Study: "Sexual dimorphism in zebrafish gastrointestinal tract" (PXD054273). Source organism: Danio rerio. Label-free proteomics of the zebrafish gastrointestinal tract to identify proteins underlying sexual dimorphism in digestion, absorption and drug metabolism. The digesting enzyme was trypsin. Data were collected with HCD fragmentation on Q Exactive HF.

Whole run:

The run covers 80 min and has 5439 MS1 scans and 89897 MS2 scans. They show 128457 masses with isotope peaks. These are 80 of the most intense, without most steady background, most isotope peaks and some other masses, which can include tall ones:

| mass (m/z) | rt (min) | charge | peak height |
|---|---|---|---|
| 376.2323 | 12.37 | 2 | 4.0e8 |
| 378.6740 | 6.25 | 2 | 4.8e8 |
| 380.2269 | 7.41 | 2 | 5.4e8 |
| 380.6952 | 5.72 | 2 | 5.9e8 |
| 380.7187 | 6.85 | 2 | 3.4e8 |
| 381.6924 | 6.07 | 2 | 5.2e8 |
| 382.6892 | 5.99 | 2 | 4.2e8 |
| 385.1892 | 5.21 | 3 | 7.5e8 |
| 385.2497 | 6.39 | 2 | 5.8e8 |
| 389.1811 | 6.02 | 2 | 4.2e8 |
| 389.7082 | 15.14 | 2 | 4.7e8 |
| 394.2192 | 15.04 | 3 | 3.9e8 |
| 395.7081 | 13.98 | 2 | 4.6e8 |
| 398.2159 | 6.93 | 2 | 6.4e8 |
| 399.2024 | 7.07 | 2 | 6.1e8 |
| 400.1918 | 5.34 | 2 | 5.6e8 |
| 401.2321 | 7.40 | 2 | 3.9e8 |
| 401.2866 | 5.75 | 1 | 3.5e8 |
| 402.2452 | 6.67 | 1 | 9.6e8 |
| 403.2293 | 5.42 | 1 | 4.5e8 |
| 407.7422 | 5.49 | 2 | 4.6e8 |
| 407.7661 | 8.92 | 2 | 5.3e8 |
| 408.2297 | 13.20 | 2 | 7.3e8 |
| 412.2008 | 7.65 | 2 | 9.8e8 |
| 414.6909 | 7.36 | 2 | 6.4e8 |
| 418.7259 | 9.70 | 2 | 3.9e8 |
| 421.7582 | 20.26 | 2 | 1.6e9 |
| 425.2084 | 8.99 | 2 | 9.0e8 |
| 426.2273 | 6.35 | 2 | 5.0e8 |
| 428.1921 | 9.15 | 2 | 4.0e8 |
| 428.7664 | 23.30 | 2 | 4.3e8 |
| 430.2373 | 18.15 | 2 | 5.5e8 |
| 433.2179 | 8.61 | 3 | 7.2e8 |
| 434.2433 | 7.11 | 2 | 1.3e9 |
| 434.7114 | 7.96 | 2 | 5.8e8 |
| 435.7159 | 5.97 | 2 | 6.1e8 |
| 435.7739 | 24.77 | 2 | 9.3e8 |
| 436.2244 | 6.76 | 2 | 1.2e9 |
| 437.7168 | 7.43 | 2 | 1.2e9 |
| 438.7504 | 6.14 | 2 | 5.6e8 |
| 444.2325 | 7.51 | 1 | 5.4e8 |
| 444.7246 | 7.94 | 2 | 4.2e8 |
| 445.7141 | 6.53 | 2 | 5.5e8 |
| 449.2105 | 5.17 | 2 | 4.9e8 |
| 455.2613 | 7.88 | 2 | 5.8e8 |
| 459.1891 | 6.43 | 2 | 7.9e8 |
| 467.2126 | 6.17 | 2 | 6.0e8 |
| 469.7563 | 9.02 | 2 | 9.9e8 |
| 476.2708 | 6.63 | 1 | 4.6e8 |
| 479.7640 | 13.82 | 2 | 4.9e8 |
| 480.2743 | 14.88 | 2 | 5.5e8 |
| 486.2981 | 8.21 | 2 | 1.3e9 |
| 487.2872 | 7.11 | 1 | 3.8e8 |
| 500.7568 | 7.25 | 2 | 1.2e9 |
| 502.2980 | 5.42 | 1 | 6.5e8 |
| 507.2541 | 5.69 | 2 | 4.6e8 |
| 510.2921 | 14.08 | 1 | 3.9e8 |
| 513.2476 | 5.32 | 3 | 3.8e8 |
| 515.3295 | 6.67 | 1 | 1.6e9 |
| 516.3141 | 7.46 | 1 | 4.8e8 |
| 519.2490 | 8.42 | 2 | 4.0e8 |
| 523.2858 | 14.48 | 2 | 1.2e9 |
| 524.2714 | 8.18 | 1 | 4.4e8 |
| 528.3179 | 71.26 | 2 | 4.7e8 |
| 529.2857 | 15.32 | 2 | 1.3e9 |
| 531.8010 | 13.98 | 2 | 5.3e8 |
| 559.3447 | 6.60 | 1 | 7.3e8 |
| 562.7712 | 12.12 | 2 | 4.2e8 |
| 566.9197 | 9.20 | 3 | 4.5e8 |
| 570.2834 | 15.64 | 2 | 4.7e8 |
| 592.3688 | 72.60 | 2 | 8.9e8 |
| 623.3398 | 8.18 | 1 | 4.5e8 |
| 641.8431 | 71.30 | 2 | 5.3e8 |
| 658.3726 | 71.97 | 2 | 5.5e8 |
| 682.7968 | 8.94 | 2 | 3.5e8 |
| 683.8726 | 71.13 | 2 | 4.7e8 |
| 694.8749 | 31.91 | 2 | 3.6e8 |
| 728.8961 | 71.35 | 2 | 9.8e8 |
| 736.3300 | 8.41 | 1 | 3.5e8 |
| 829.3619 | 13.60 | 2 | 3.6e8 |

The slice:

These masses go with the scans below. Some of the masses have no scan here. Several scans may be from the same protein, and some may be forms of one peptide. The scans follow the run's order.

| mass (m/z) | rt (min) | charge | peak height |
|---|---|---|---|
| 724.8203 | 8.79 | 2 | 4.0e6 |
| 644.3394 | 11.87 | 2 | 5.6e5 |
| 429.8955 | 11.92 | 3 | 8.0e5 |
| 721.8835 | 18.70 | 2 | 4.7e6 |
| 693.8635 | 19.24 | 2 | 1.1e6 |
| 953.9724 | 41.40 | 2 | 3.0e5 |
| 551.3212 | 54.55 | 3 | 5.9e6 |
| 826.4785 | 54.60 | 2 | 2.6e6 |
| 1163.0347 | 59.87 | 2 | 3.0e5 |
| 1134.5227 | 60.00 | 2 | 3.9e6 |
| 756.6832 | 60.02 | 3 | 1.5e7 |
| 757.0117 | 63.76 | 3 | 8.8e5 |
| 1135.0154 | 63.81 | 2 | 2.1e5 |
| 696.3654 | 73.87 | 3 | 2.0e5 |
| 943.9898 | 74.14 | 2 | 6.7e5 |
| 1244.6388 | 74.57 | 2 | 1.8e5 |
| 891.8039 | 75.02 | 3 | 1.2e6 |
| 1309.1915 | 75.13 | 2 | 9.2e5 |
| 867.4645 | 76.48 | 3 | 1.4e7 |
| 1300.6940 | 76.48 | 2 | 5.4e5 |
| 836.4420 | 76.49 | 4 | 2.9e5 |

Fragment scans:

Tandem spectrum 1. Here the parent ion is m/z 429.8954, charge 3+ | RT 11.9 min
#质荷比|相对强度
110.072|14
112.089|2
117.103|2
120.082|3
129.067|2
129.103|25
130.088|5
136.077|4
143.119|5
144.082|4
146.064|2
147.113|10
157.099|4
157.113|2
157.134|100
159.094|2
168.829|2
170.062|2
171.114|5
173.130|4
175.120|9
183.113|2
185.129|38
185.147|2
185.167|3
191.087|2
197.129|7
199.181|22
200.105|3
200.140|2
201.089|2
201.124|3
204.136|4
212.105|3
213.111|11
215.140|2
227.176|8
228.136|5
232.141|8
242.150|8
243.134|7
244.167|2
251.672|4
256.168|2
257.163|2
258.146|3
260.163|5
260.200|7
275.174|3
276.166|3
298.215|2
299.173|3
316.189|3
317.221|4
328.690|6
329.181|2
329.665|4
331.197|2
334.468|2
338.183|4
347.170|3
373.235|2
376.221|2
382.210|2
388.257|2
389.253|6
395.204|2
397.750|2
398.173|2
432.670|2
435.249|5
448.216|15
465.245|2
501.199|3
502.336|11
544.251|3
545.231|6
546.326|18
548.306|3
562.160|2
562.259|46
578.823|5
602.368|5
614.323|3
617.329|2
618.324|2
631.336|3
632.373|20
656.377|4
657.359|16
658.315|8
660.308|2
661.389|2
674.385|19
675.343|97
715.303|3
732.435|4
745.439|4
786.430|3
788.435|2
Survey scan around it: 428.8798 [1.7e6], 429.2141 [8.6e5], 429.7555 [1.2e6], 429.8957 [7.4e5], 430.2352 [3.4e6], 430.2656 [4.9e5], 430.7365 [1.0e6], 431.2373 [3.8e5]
Peak labels: 147.11: y1 +K, 275.17: y2 +Q, 376.22: y3 +T, 548.31: y5 +TA, 661.39: y6 +I, 331.20: y6^2, 732.44: y7 +A, 435.25: y8^2 +H, 578.82: y11^2 +STV, 129.10: y1-18, 130.09: y1-17, 257.16: y2-18, 258.15: y2-17, 191.09: a2, 110.07: Imm-H
Candidates, best first:
1) MSTVHAITATQK: high, 90%

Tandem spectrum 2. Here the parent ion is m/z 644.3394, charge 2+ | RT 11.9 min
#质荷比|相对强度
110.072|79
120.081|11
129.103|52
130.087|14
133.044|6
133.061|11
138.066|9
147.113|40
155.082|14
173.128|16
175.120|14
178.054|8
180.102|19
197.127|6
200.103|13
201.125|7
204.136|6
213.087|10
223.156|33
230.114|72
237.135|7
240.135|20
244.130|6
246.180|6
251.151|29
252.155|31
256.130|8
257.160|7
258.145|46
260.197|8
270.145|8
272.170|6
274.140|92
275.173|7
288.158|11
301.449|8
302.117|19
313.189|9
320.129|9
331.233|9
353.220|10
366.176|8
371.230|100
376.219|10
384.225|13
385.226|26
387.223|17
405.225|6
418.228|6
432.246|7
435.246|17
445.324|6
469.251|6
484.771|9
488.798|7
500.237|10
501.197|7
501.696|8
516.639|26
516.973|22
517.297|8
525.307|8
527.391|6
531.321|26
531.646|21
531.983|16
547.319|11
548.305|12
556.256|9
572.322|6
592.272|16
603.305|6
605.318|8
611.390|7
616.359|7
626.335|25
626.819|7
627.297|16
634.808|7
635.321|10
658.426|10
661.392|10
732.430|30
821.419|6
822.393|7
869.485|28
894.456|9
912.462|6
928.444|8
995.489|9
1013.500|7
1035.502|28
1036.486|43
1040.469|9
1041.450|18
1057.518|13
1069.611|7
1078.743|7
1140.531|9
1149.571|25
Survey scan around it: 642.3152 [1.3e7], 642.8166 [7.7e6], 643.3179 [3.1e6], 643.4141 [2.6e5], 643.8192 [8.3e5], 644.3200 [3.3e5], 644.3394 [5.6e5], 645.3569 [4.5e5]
Same neutral mass as scan 1, at another charge and at about the same time. The peaks in common include that scan's y1, y2, y3, y5, y6, y7 and y8^2.
Peak labels: 147.11: y1 +K, 275.17: y2 +Q, 376.22: y3 +T, 548.31: y5 +TA, 661.39: y6 +I, 732.43: y7 +A, 869.49: y8 +H, 435.25: y8^2, 1069.61: y10 +TV, 320.13: b3 +MST, 556.26: b5 +VH, 627.30: b6 +A, 912.46: b9 +ITA, 1013.50: b10 +T, 129.10: y1-18, 130.09: y1-17, 257.16: y2-18, 258.15: y2-17, 302.12: b3-18, 894.46: b9-18, 995.49: b10-18, 256.13: internal TAT-18, 270.15: internal STV-18, 274.14: internal TAT, 288.16: internal STV, 387.22: internal ITAT, 110.07: Imm-H
Candidates, best first:
1) MSTVHAITATQK: very high, 99%

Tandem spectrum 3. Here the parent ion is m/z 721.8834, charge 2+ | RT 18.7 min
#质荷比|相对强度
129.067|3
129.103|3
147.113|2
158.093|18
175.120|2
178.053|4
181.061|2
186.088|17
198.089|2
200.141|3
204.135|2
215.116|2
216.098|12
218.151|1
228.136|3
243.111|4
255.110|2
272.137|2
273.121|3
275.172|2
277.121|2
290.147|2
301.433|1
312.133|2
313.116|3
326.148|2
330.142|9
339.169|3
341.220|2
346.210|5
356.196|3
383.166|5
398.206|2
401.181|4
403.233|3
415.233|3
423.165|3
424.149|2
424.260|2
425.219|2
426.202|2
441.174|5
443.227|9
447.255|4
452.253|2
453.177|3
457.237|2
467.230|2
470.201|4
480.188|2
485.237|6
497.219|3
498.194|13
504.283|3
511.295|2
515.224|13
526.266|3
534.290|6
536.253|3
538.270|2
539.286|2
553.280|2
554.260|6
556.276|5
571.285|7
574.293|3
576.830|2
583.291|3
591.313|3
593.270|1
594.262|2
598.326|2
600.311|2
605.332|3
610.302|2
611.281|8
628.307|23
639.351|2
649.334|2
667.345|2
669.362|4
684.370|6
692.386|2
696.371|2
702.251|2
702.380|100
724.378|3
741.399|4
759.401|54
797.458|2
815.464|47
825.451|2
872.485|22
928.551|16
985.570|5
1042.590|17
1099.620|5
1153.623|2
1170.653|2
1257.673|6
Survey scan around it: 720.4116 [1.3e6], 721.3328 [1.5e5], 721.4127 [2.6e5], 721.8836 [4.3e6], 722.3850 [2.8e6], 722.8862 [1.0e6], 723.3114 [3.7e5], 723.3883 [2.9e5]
Peak labels: 147.11: y1 +K, 218.15: y2 +A, 346.21: y4 +GA, 447.26: y5 +T, 534.29: y6 +S, 605.33: y7 +A, 702.38: y8 +P, 815.46: y9 +I, 928.55: y10 +I, 1042.59: y11 +N, 1170.65: y12 +Q, 1257.67: y13 +S, 186.09: b2 +(+57.02)-GA, 273.12: b3 +S, 401.18: b4 +Q, 515.22: b5 +N, 628.31: b6 +I, 741.40: b7 +I, 129.10: y1-18, 200.14: y2-18, 684.37: y8-18, 797.46: y9-18, 1153.62: y12-17, 576.83: y12-18^2, 255.11: b3-18, 383.17: b4-18, 498.19: b5-17, 610.30: b6-18, 611.28: b6-17, 158.09: a2, 600.31: a6, 129.07: internal GA, 198.09: internal SQ-18, 215.12: internal QN-28, 216.10: internal SQ, 228.14: internal NI, 243.11: internal QN, 312.13: internal SQN-18, 330.14: internal SQN, 341.22: internal NII, 356.20: internal QNI, 443.23: internal SQNI, 485.24: internal PASTGA
Candidates, best first:
1) (+57.02)-GASQNIIPASTGAAK: moderate, 65%

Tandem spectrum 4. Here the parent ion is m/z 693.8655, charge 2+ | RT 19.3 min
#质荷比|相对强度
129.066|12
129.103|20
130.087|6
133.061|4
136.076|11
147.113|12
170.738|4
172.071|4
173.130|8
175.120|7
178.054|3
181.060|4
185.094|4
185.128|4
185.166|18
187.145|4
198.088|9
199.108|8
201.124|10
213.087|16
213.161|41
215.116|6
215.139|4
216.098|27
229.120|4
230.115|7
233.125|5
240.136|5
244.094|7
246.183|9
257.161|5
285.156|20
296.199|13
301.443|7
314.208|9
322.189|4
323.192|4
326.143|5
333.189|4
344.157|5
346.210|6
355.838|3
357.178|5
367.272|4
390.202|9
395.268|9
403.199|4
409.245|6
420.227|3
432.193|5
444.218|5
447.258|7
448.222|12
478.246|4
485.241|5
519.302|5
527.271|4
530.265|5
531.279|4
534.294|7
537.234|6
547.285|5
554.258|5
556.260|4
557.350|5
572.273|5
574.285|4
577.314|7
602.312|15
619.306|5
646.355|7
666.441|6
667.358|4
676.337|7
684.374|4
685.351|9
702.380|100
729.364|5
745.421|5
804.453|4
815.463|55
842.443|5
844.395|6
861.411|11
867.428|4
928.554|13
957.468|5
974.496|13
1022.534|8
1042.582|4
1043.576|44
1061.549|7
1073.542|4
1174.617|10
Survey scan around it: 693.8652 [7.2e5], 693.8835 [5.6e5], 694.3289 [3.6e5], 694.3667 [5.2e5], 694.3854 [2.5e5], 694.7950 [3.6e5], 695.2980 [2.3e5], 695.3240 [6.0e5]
Peak labels: 147.11: y1 +K, 346.21: y4 +GAA, 447.26: y5 +T, 534.29: y6 +S, 702.38: y8 +PA, 815.46: y9 +I, 928.55: y10 +I, 1043.58: y11 +N(+0.98), 129.07: b2 +GA, 216.10: b3 +S, 344.16: b4 +Q, 572.27: b6 +N(+0.98)I, 685.35: b7 +I, 129.10: y1-18, 130.09: y1-17, 201.12: y2-17, 684.37: y8-18, 577.31: y12-18^2, 198.09: b3-18, 326.14: b4-18, 554.26: b6-18, 230.12: internal TGA, 357.18: internal QN(+0.98)I, 395.27: internal IIPA
Candidates, best first:
1) GASQN(+0.98)IIPASTGAAK: very high, 99%

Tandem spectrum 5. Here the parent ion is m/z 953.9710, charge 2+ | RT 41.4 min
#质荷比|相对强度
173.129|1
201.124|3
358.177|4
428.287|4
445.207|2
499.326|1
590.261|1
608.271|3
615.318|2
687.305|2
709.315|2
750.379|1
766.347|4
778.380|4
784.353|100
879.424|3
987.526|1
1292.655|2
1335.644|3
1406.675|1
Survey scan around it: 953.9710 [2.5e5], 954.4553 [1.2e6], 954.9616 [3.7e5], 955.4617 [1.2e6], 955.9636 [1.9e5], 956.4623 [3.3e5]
Peak labels: 428.29: y4, 499.33: y5 +A, 987.53: y9, 1335.64: y12 +SC(+57.02)T, 1406.68: y13 +A, 201.12: b2 +TV, 173.13: a2
Candidates, best first:
1) TVVSNASC(+57.02)TTNC(+57.02)LAPLAK: high, 90%

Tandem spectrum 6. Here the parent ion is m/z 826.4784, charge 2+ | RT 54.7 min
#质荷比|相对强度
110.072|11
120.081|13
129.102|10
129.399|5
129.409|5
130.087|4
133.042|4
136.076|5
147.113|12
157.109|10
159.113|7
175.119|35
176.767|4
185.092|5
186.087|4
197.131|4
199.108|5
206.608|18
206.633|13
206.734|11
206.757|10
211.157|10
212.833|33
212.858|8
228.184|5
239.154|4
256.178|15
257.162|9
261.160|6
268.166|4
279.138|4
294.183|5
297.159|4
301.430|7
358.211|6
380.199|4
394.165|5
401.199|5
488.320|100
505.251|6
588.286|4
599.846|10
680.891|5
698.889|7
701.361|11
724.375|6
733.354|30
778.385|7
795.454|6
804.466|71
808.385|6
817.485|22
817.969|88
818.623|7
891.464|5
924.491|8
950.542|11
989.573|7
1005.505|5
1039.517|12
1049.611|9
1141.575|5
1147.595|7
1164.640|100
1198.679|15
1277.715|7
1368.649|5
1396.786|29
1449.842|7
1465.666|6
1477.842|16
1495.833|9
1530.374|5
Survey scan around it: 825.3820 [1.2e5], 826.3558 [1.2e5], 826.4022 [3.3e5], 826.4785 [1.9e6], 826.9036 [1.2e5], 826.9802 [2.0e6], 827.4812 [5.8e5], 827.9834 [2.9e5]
Peak labels: 175.12: y1 +R, 488.32: y4 +LTV, 1198.68: y11, 599.85: y11^2, 1396.79: y13 +PT, 698.89: y13^2, 1495.83: y14 +V, 256.18: b2 +RV, 950.54: b9, 1049.61: b10 +V, 1164.64: b11 +D, 1277.72: b12 +L, 1477.84: b14 +TV, 157.11: y1-18, 257.16: y2-17, 358.21: y3-17, 239.15: b2-17, 680.89: b13-18^2, 228.18: a2, 1449.84: a14, 817.49: parent-18^2, 817.97: parent-17^2, 197.13: internal VP, 199.11: internal PT
Candidates, best first:
1) RVPTPNVSVVDLTVR: very high, 99%

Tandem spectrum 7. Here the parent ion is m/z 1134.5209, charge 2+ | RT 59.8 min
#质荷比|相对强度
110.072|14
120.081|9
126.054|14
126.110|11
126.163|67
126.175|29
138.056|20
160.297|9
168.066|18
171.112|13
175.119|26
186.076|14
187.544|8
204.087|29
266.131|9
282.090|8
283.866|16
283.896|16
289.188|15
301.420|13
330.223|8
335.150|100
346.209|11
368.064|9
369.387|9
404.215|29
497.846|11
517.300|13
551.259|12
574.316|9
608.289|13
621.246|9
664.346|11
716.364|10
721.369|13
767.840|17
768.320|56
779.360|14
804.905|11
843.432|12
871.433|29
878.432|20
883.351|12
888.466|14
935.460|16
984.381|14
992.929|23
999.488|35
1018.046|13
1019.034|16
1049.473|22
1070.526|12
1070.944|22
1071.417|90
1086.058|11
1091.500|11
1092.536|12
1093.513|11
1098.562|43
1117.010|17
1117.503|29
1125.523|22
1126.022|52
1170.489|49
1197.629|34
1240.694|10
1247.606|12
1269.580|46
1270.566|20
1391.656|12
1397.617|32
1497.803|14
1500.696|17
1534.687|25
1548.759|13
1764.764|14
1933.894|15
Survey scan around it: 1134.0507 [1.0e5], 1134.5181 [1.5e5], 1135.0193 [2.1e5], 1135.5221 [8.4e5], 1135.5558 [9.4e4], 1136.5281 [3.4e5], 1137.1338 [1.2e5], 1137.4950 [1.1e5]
Peak labels: 175.12: y1 +R, 335.15: y2 +C(+57.02), 621.25: y5 +NGD, 768.32: y6 +F, 984.38: y8 +TD, 1071.42: y9 +S, 1170.49: y10 +V, 1397.62: y12 +QV, 1534.69: y13 +H, 767.84: y13^2, 1764.76: y15 +TE, 992.93: y17^2 +GY, 1049.47: y18^2 +L, 171.11: b2 +GI, 871.43: b8, 999.49: b9 +Q, 1098.56: b10 +V, 1197.63: b11 +V, 1933.89: b18, 716.36: b7-18, 1125.52: parent-18^2, 1126.02: parent-17^2, 110.07: Imm-H, 120.08: Imm-F
Candidates, best first:
1) GILGYTEHQVVSTDFNGDC(+57.02)R: very high, 99%

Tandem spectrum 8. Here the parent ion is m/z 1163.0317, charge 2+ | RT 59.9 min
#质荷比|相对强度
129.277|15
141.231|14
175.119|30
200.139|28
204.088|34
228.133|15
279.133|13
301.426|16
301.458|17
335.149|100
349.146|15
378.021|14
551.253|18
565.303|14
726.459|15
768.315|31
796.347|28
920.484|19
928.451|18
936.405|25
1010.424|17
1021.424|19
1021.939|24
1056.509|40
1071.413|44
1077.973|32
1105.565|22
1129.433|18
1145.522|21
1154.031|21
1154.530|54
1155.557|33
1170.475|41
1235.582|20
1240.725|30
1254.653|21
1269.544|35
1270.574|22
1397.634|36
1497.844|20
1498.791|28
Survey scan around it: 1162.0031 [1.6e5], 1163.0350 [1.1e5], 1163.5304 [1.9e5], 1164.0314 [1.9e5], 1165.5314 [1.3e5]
Peak labels: none made
Candidates, best first: unassigned

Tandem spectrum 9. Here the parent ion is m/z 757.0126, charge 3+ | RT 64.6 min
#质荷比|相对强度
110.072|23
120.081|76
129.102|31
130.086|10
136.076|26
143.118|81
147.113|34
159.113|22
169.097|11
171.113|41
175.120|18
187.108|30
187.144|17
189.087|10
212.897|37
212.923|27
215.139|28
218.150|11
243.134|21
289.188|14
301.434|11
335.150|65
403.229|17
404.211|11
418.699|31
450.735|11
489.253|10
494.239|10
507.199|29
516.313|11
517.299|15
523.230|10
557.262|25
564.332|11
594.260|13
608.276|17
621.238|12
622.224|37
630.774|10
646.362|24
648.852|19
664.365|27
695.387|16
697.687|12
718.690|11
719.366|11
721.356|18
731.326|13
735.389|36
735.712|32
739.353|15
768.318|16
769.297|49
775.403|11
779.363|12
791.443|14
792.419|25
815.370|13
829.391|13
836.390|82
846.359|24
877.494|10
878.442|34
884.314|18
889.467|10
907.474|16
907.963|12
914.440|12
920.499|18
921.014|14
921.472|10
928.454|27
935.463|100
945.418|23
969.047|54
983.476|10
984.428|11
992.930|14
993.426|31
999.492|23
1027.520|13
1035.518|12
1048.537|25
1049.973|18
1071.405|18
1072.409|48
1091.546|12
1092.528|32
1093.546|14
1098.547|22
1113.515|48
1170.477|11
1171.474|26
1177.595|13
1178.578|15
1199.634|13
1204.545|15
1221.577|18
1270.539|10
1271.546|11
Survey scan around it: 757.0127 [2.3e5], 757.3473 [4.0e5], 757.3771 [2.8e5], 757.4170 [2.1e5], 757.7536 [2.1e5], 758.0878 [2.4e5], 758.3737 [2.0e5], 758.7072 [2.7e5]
Compared with scan 7, this peptide measures about 0.99 Da heavier. Recurring here: that scan's b2, b9, b10, y1 and y2. Moved by the same mass, divided by the ion's charge: scan 7's y5 to 622.22, y6 to 769.30, y9 to 1072.41, y10 to 1171.47, y17^2 to 993.43.
Peak labels: 175.12: y1 +R, 335.15: y2 +C(+57.02), 507.20: y4 +GD, 622.22: y5 +N(+0.98), 769.30: y6 +F, 884.31: y7 +D, 1072.41: y9 +ST, 1171.47: y10 +V, 1270.54: y11 +V, 993.43: y17^2, 1049.97: y18^2 +L, 171.11: b2 +GI, 999.49: b9, 1098.55: b10 +V, 984.43: y17-18^2, 143.12: a2, 494.24: internal EHQV, 110.07: Imm-H, 120.08: Imm-F, 136.08: Imm-Y, 1271.55: y11 iso1
Candidates, best first:
1) GILGYTEHQVVSTDFN(+0.98)GDC(+57.02)R: very high, 98%

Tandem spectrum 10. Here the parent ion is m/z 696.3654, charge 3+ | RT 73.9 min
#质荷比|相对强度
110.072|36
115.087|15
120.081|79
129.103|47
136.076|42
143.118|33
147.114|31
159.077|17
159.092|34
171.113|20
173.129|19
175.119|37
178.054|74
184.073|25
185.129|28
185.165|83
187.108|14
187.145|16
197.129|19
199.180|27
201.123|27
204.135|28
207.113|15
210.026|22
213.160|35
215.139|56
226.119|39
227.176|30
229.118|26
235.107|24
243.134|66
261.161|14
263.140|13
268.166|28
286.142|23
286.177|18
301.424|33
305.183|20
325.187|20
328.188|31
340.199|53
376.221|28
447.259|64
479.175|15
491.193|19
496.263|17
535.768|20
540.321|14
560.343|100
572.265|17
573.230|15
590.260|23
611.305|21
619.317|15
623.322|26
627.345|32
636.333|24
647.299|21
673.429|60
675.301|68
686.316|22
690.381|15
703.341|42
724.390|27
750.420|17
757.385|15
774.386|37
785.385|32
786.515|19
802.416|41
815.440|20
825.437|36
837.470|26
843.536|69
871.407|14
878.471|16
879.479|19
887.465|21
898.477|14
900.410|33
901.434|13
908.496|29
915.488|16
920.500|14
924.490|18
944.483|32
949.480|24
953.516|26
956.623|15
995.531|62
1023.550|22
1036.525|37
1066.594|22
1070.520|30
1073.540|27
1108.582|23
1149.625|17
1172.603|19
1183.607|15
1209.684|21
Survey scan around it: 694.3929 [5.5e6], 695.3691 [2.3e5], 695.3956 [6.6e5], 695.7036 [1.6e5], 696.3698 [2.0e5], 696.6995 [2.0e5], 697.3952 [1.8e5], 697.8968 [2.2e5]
Peak labels: 340.20: y3 +HAI, 540.32: y5 +TV, 627.35: y6 +S, 774.39: y7 +M(+15.99), 887.47: y8 +L, 944.48: y9 +G, 1073.54: y10 +E, 1172.60: y11 +V, 213.16: b2 +VI, 703.34: b6, 802.42: b7 +V, 915.49: b8 +I, 185.13: y2-18, 686.32: b6-17, 785.39: b7-17, 898.48: b8-17, 1183.61: b11-17, 185.17: a2, 286.14: internal VEG, 491.19: internal NDNF, 110.07: Imm-H, 120.08: Imm-F
Candidates, best first:
1) VINDNFVIVEGLM(+15.99)STVHAI: very high, 99%

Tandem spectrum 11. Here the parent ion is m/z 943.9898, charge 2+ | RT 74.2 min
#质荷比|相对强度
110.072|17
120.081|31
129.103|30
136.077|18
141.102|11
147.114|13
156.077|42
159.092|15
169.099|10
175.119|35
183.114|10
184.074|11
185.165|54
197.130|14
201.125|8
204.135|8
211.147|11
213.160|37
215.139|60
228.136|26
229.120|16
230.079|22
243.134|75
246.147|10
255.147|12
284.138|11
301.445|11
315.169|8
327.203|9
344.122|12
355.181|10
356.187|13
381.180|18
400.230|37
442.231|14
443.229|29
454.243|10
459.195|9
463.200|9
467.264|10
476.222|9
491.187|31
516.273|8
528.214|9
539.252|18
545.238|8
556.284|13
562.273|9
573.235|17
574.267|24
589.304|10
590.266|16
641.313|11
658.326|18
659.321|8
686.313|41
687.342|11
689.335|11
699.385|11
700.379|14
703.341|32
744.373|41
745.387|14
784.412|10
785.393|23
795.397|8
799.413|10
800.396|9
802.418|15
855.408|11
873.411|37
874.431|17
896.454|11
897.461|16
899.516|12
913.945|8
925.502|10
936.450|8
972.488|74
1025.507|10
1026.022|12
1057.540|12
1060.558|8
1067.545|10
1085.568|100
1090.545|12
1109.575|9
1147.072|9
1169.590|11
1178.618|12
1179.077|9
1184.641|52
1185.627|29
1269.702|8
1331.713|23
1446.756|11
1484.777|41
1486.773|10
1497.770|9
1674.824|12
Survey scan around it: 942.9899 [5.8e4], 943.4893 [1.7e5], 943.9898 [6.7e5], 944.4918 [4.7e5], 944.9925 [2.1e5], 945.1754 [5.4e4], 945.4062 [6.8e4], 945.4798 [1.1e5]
Compared with scan 10, this peptide measures about 200.11 Da lighter. Shared peaks include scan 10's b2, b6 and b7. Moved by the same mass: scan 10's y7 to 574.27 (y5 here), y8 to 687.34 (y6 here), y9 to 744.37 (y7 here), y11 to 972.49 (y9 here).
Peak labels: 156.08: y1 +H, 255.15: y2 +V, 356.19: y3 +T, 443.23: y4 +S, 574.27: y5 +M, 687.34: y6 +L, 744.37: y7 +G, 873.41: y8 +E, 972.49: y9 +V, 1085.57: y10 +I, 1184.64: y11 +V, 1331.71: y12 +F, 1674.82: y15 +NDN, 213.16: b2 +VI, 327.20: b3 +N, 442.23: b4 +D, 703.34: b6 +NF, 802.42: b7 +V, 855.41: y8-18, 1067.55: y10-18, 539.25: b5-17, 686.31: b6-17, 784.41: b7-18, 785.39: b7-17, 185.17: a2, 183.11: internal TV-18, 201.13: internal TV, 228.14: internal IN, 229.12: internal VE, 230.08: internal ND, 344.12: internal NDN, 491.19: internal NDNF, 110.07: Imm-H, 120.08: Imm-F
Candidates, best first:
1) VINDNFVIVEGLMSTVH: very high, 99%

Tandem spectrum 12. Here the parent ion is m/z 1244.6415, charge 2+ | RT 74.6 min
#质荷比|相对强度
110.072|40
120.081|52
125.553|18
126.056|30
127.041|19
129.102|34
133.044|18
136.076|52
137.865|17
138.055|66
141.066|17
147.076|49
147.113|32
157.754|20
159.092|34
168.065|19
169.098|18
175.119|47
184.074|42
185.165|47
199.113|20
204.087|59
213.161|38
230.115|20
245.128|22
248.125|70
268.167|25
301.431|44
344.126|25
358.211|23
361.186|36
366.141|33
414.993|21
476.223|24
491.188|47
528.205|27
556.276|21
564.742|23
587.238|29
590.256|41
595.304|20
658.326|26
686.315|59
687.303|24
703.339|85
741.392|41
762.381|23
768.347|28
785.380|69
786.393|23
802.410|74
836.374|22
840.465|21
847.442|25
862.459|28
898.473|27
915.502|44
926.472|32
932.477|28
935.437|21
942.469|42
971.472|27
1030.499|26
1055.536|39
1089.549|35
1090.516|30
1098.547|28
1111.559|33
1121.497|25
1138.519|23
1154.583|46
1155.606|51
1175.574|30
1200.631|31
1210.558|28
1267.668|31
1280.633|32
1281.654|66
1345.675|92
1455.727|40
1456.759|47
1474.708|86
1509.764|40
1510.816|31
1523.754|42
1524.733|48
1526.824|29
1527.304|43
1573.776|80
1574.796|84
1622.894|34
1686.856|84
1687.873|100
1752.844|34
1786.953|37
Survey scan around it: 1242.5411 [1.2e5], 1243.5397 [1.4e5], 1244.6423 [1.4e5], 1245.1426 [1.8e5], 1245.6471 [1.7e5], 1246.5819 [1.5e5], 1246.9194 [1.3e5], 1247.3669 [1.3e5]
Compared with scan 10, this peptide measures about 401.19 Da heavier. Recurring here: scan 10's b2, b6, b7 and b8. Moved by the same mass: scan 10's y3 to 741.39 (y7 here), y7 to 1175.57 (y11 here), y9 to 1345.68 (y13 here), y10 to 1474.71 (y14 here), y11 to 1573.78 (y15 here).
Peak labels: 147.08: y1 +Q, 248.13: y2 +T, 741.39: y7, 840.47: y8 +V, 1175.57: y11 +M(+15.99)ST, 1345.68: y13 +GL, 1474.71: y14 +E, 1573.78: y15 +V, 1686.86: y16 +I, 213.16: b2 +VI, 556.28: b5 +NDN, 703.34: b6 +F, 802.41: b7 +V, 915.50: b8 +I, 1200.63: b11 +VEG, 230.12: y2-18, 686.32: b6-17, 785.38: b7-17, 898.47: b8-17, 185.17: a2, 361.19: internal NFV, 491.19: internal NDNF, 110.07: Imm-H, 120.08: Imm-F, 1687.87: y16 iso1
Candidates, best first:
1) VINDNFVIVEGLM(+15.99)STVHAITATQ: very high, 99%

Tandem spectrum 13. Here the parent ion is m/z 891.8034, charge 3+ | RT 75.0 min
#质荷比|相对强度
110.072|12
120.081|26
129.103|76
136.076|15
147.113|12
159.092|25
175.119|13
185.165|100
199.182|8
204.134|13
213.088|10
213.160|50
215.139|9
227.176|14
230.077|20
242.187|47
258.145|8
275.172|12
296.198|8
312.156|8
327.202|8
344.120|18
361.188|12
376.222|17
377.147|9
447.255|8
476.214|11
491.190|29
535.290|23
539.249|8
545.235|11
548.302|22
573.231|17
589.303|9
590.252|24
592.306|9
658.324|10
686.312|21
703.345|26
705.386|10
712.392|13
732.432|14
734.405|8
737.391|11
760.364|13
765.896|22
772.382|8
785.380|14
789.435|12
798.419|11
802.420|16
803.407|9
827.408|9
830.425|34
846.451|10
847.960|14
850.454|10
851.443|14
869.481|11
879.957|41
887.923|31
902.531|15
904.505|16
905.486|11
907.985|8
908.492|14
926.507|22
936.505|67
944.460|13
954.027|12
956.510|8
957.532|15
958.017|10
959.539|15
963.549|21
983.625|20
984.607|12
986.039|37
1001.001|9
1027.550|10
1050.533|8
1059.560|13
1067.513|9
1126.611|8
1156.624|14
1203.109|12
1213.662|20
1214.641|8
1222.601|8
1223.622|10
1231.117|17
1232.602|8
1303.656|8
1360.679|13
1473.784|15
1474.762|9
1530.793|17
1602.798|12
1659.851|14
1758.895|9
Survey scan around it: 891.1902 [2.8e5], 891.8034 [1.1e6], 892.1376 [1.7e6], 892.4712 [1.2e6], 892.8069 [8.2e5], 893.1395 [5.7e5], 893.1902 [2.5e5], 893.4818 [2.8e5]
Relative to scan 12, the neutral mass is about 185.12 Da heavier. Shared peaks include scan 12's b2, b6 and b7. Moved by the same mass: that scan's y7 to 926.51 (y8 here), y11 to 1360.68 (y12 here), y13 to 1530.79 (y14 here), y14 to 1659.85 (y15 here), y15 to 1758.90 (y16 here).
Peak labels: 147.11: y1 +K, 275.17: y2 +Q, 376.22: y3 +T, 447.26: y4 +A, 548.30: y5 +T, 732.43: y7 +AI, 926.51: y8 +H(+57.02), 1126.61: y10 +TV, 1213.66: y11 +S, 1360.68: y12 +M(+15.99), 1473.78: y13 +L, 737.39: y13^2, 1530.79: y14 +G, 765.90: y14^2, 1659.85: y15 +E, 830.43: y15^2, 1758.90: y16 +V, 879.96: y16^2, 936.51: y17^2 +I, 986.04: y18^2 +V, 1059.56: y19^2 +F, 1231.12: y22^2 +NDN, 213.16: b2 +VI, 327.20: b3 +N, 703.35: b6 +DNF, 802.42: b7 +V, 129.10: y1-18, 258.15: y2-17, 908.49: y8-18, 798.42: y15-64^2, 847.96: y16-64^2, 904.51: y17-64^2, 1222.60: y22-17^2, 539.25: b5-17, 686.31: b6-17, 785.38: b7-17, 185.17: a2, 215.14: internal IT, 230.08: internal ND, 344.12: internal NDN, 361.19: internal NFV, 377.15: internal DNF, 476.21: internal DNFV, 491.19: internal NDNF, 110.07: Imm-H, 120.08: Imm-F
Candidates, best first:
1) VINDNFVIVEGLM(+15.99)STVH(+57.02)AITATQK: moderate, 75%

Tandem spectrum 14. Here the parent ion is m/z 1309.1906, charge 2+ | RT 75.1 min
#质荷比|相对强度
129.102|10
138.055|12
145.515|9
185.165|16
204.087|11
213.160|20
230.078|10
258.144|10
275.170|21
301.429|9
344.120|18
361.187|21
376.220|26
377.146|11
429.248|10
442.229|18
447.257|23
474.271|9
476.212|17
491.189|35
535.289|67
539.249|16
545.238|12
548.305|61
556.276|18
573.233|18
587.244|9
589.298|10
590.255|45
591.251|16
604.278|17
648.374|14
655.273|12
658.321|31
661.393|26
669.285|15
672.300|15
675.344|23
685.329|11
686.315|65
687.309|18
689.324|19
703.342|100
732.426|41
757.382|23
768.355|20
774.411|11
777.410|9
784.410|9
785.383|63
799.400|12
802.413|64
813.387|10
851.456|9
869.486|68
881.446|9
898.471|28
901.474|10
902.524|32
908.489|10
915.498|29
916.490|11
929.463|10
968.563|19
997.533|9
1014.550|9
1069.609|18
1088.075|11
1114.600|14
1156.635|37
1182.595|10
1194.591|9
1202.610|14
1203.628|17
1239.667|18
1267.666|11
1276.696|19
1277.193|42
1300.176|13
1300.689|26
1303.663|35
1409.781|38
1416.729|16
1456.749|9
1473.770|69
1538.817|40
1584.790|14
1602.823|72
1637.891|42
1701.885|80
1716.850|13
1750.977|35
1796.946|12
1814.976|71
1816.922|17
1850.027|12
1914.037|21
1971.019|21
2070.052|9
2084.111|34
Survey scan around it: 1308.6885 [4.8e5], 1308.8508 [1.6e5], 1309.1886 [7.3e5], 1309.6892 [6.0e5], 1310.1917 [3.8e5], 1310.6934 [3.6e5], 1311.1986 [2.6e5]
Peak labels: 275.17: y2 +QK, 376.22: y3 +T, 447.26: y4 +A, 548.31: y5 +T, 661.39: y6 +I, 732.43: y7 +A, 869.49: y8 +H, 968.56: y9 +V, 1069.61: y10 +T, 1156.64: y11 +S, 1303.66: y12 +M(+15.99), 1416.73: y13 +L, 1473.77: y14 +G, 1602.82: y15 +E, 1701.89: y16 +V, 851.46: y16^2, 1814.98: y17 +I, 1914.04: y18 +V, 1088.08: y20^2 +NF, 1202.61: y22^2 +ND, 213.16: b2 +VI, 442.23: b4 +ND, 556.28: b5 +N, 703.34: b6 +F, 802.41: b7 +V, 915.50: b8 +I, 1014.55: b9 +V, 129.10: y1-18, 258.14: y2-17, 429.25: y4-18, 1239.67: y12-64, 1409.78: y14-64, 1456.75: y14-17, 1538.82: y15-64, 1584.79: y15-18, 1637.89: y16-64, 1750.98: y17-64, 1796.95: y17-18, 539.25: b5-17, 685.33: b6-18, 686.32: b6-17, 784.41: b7-18, 785.38: b7-17, 898.47: b8-17, 997.53: b9-17, 1182.60: b11-18, 185.17: a2, 675.34: a6, 774.41: a7, 1276.70: parent-64^2, 1300.18: parent-17^2, 230.08: internal ND, 344.12: internal NDN, 361.19: internal NFV, 377.15: internal DNF, 474.27: internal NFVI, 476.21: internal DNFV, 491.19: internal NDNF, 1277.19: parent-64^2 iso1
Candidates, best first:
1) VINDNFVIVEGLM(+15.99)STVHAITATQK with an M+1 precursor: very high, 99%

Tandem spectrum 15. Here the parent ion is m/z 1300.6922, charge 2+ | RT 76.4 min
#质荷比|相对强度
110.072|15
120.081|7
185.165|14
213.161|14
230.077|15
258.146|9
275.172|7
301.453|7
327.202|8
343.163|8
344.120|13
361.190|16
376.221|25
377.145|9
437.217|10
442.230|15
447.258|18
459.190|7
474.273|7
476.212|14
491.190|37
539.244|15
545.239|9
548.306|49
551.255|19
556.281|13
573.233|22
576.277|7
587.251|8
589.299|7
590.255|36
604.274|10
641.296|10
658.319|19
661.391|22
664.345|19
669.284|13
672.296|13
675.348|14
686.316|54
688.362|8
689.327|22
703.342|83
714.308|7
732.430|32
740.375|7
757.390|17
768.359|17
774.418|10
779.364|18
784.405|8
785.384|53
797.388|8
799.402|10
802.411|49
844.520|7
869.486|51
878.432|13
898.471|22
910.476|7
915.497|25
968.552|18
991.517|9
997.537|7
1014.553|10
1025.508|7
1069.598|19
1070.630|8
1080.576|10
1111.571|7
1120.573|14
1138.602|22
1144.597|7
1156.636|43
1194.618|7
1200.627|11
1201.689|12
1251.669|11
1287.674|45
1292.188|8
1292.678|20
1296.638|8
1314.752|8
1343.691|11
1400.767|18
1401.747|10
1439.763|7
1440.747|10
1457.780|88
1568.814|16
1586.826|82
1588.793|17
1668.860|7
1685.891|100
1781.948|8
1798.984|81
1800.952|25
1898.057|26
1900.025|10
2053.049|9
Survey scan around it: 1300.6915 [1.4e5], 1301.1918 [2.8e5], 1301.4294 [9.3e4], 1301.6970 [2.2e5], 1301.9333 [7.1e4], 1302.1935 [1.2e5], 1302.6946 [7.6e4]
Relative to scan 11, this peptide measures about 713.40 Da heavier. Shared peaks include scan 11's b2, b3, b4, b6 and b7. Moved by the same mass: that scan's y1 to 869.49 (y8 here), y2 to 968.55 (y9 here), y3 to 1069.60 (y10 here), y4 to 1156.64 (y11 here), y5 to 1287.67 (y12 here).
Peak labels: 275.17: y2 +QK, 376.22: y3 +T, 447.26: y4 +A, 548.31: y5 +T, 661.39: y6 +I, 732.43: y7 +A, 869.49: y8 +H, 968.55: y9 +V, 1069.60: y10 +T, 1156.64: y11 +S, 1287.67: y12 +M, 1400.77: y13 +L, 1457.78: y14 +G, 1586.83: y15 +E, 1685.89: y16 +V, 1798.98: y17 +I, 1898.06: y18 +V, 1194.62: y22^2, 213.16: b2 +VI, 327.20: b3 +N, 442.23: b4 +D, 556.28: b5 +N, 703.34: b6 +F, 802.41: b7 +V, 915.50: b8 +I, 1014.55: b9 +V, 1200.63: b11 +EG, 258.15: y2-17, 1439.76: y14-18, 1440.75: y14-17, 1568.81: y15-18, 1668.86: y16-17, 1781.95: y17-17, 539.24: b5-17, 686.32: b6-17, 784.41: b7-18, 785.38: b7-17, 898.47: b8-17, 997.54: b9-17, 185.17: a2, 675.35: a6, 774.42: a7, 1292.19: parent-17^2, 230.08: internal ND, 343.16: internal IND, 344.12: internal NDN, 361.19: internal NFV, 377.15: internal DNF, 474.27: internal NFVI, 476.21: internal DNFV, 491.19: internal NDNF, 110.07: Imm-H, 120.08: Imm-F, 1292.68: parent-17^2 iso1
Candidates, best first:
1) VINDNFVIVEGLMSTVHAITATQK: very high, 99%

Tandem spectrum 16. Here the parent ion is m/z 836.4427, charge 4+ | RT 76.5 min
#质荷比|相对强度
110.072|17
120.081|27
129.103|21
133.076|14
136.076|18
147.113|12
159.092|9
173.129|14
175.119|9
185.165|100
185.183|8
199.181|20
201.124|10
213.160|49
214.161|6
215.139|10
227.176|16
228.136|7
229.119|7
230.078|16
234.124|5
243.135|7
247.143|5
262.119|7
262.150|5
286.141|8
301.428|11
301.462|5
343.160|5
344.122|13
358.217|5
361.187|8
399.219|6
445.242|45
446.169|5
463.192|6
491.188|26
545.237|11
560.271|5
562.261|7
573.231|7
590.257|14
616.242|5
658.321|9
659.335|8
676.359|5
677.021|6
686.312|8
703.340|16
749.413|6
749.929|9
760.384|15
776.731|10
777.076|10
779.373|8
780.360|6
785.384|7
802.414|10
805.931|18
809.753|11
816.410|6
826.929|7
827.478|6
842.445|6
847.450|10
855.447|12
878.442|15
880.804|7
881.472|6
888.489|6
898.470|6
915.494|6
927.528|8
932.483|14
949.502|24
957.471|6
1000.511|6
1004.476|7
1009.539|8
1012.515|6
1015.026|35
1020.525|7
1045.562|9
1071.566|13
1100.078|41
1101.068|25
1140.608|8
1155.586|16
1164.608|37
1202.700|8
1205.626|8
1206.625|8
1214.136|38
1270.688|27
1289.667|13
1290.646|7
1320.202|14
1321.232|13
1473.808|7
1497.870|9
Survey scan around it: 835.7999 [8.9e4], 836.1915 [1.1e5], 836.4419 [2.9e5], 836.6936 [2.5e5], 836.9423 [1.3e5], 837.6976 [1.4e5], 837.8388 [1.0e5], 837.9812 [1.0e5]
Peak labels: 147.11: y1 +K, 445.24: y5, 560.27: y6 +D, 659.34: y7 +V, 760.38: y8 +T, 888.49: y9 +K, 1289.67: y13, 1473.81: y15 +AI, 805.93: y16^2 +H, 855.45: y17^2 +V, 949.50: y19^2 +ST, 1015.03: y20^2 +M, 677.02: y20^3, 1071.57: y21^2 +L, 1100.08: y22^2 +G, 1164.61: y23^2 +E, 776.73: y23^3, 1214.14: y24^2 +V, 809.75: y24^3, 1270.69: y25^2 +I, 847.45: y25^3, 1320.20: y26^2 +V, 213.16: b2 +VI, 703.34: b6, 802.41: b7 +V, 915.49: b8 +I, 129.10: y1-18, 1155.59: y23-18^2, 1205.63: y24-17^2, 686.31: b6-17, 785.38: b7-17, 898.47: b8-17, 185.17: a2, 173.13: internal TV-28, 201.12: internal TV, 215.14: internal IT, 228.14: internal IN, 229.12: internal VE, 230.08: internal ND, 234.12: internal NF-28, 247.14: internal FV, 262.12: internal NF, 286.14: internal VEG, 343.16: internal IND, 344.12: internal NDN, 361.19: internal NFV, 491.19: internal NDNF, 110.07: Imm-H, 120.08: Imm-F
Candidates, best first:
1) VINDNFVIVEGLMSTVHAITATQKTVDGPSGK with an M+1 precursor: very high, 99%

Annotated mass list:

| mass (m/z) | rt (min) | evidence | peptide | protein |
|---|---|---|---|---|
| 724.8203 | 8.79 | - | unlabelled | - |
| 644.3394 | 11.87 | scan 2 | MSTVHAITATQK | gapdh |
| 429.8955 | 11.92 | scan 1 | MSTVHAITATQK | gapdh |
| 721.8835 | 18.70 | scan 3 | (+57.02)-GASQNIIPASTGAAK (uncertain) | gapdh, if the peptide is right |
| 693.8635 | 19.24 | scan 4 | GASQN(+0.98)IIPASTGAAK | gapdh |
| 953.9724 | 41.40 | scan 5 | TVVSNASC(+57.02)TTNC(+57.02)LAPLAK | gapdh |
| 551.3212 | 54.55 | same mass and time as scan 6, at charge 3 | RVPTPNVSVVDLTVR | gapdh |
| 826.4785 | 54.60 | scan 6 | RVPTPNVSVVDLTVR | gapdh |
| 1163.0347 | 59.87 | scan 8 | unlabelled | - |
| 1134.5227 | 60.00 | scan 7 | GILGYTEHQVVSTDFNGDC(+57.02)R | gapdh |
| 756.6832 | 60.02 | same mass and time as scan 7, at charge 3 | GILGYTEHQVVSTDFNGDC(+57.02)R | gapdh |
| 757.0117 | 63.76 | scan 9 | GILGYTEHQVVSTDFN(+0.98)GDC(+57.02)R | gapdh |
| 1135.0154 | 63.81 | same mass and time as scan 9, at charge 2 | GILGYTEHQVVSTDFN(+0.98)GDC(+57.02)R | gapdh |
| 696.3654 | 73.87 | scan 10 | VINDNFVIVEGLM(+15.99)STVHAI | gapdh |
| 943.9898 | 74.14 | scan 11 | VINDNFVIVEGLMSTVH | gapdh |
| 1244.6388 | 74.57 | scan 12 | VINDNFVIVEGLM(+15.99)STVHAITATQ | gapdh |
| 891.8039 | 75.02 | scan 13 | VINDNFVIVEGLM(+15.99)STVH(+57.02)AITATQK (uncertain) | gapdh, if the peptide is right |
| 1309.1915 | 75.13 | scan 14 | VINDNFVIVEGLM(+15.99)STVHAITATQK with an M+1 precursor | gapdh |
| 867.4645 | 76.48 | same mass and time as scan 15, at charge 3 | VINDNFVIVEGLMSTVHAITATQK | gapdh |
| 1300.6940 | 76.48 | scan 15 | VINDNFVIVEGLMSTVHAITATQK | gapdh |
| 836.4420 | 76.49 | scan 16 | VINDNFVIVEGLMSTVHAITATQKTVDGPSGK with an M+1 precursor | gapdh |

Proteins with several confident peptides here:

- Scans 1, 2, 4, 5, 6, 7, 9, 10, 11, 12, 14, 15 and 16: 10 peptides of Glyceraldehyde-3-phosphate dehydrogenase (gapdh, Q5XJ10). These scans cover residues 143-192, 199-213, 232-246 and 270-289 of its 333 residues. Scans 3 and 13 may belong here too.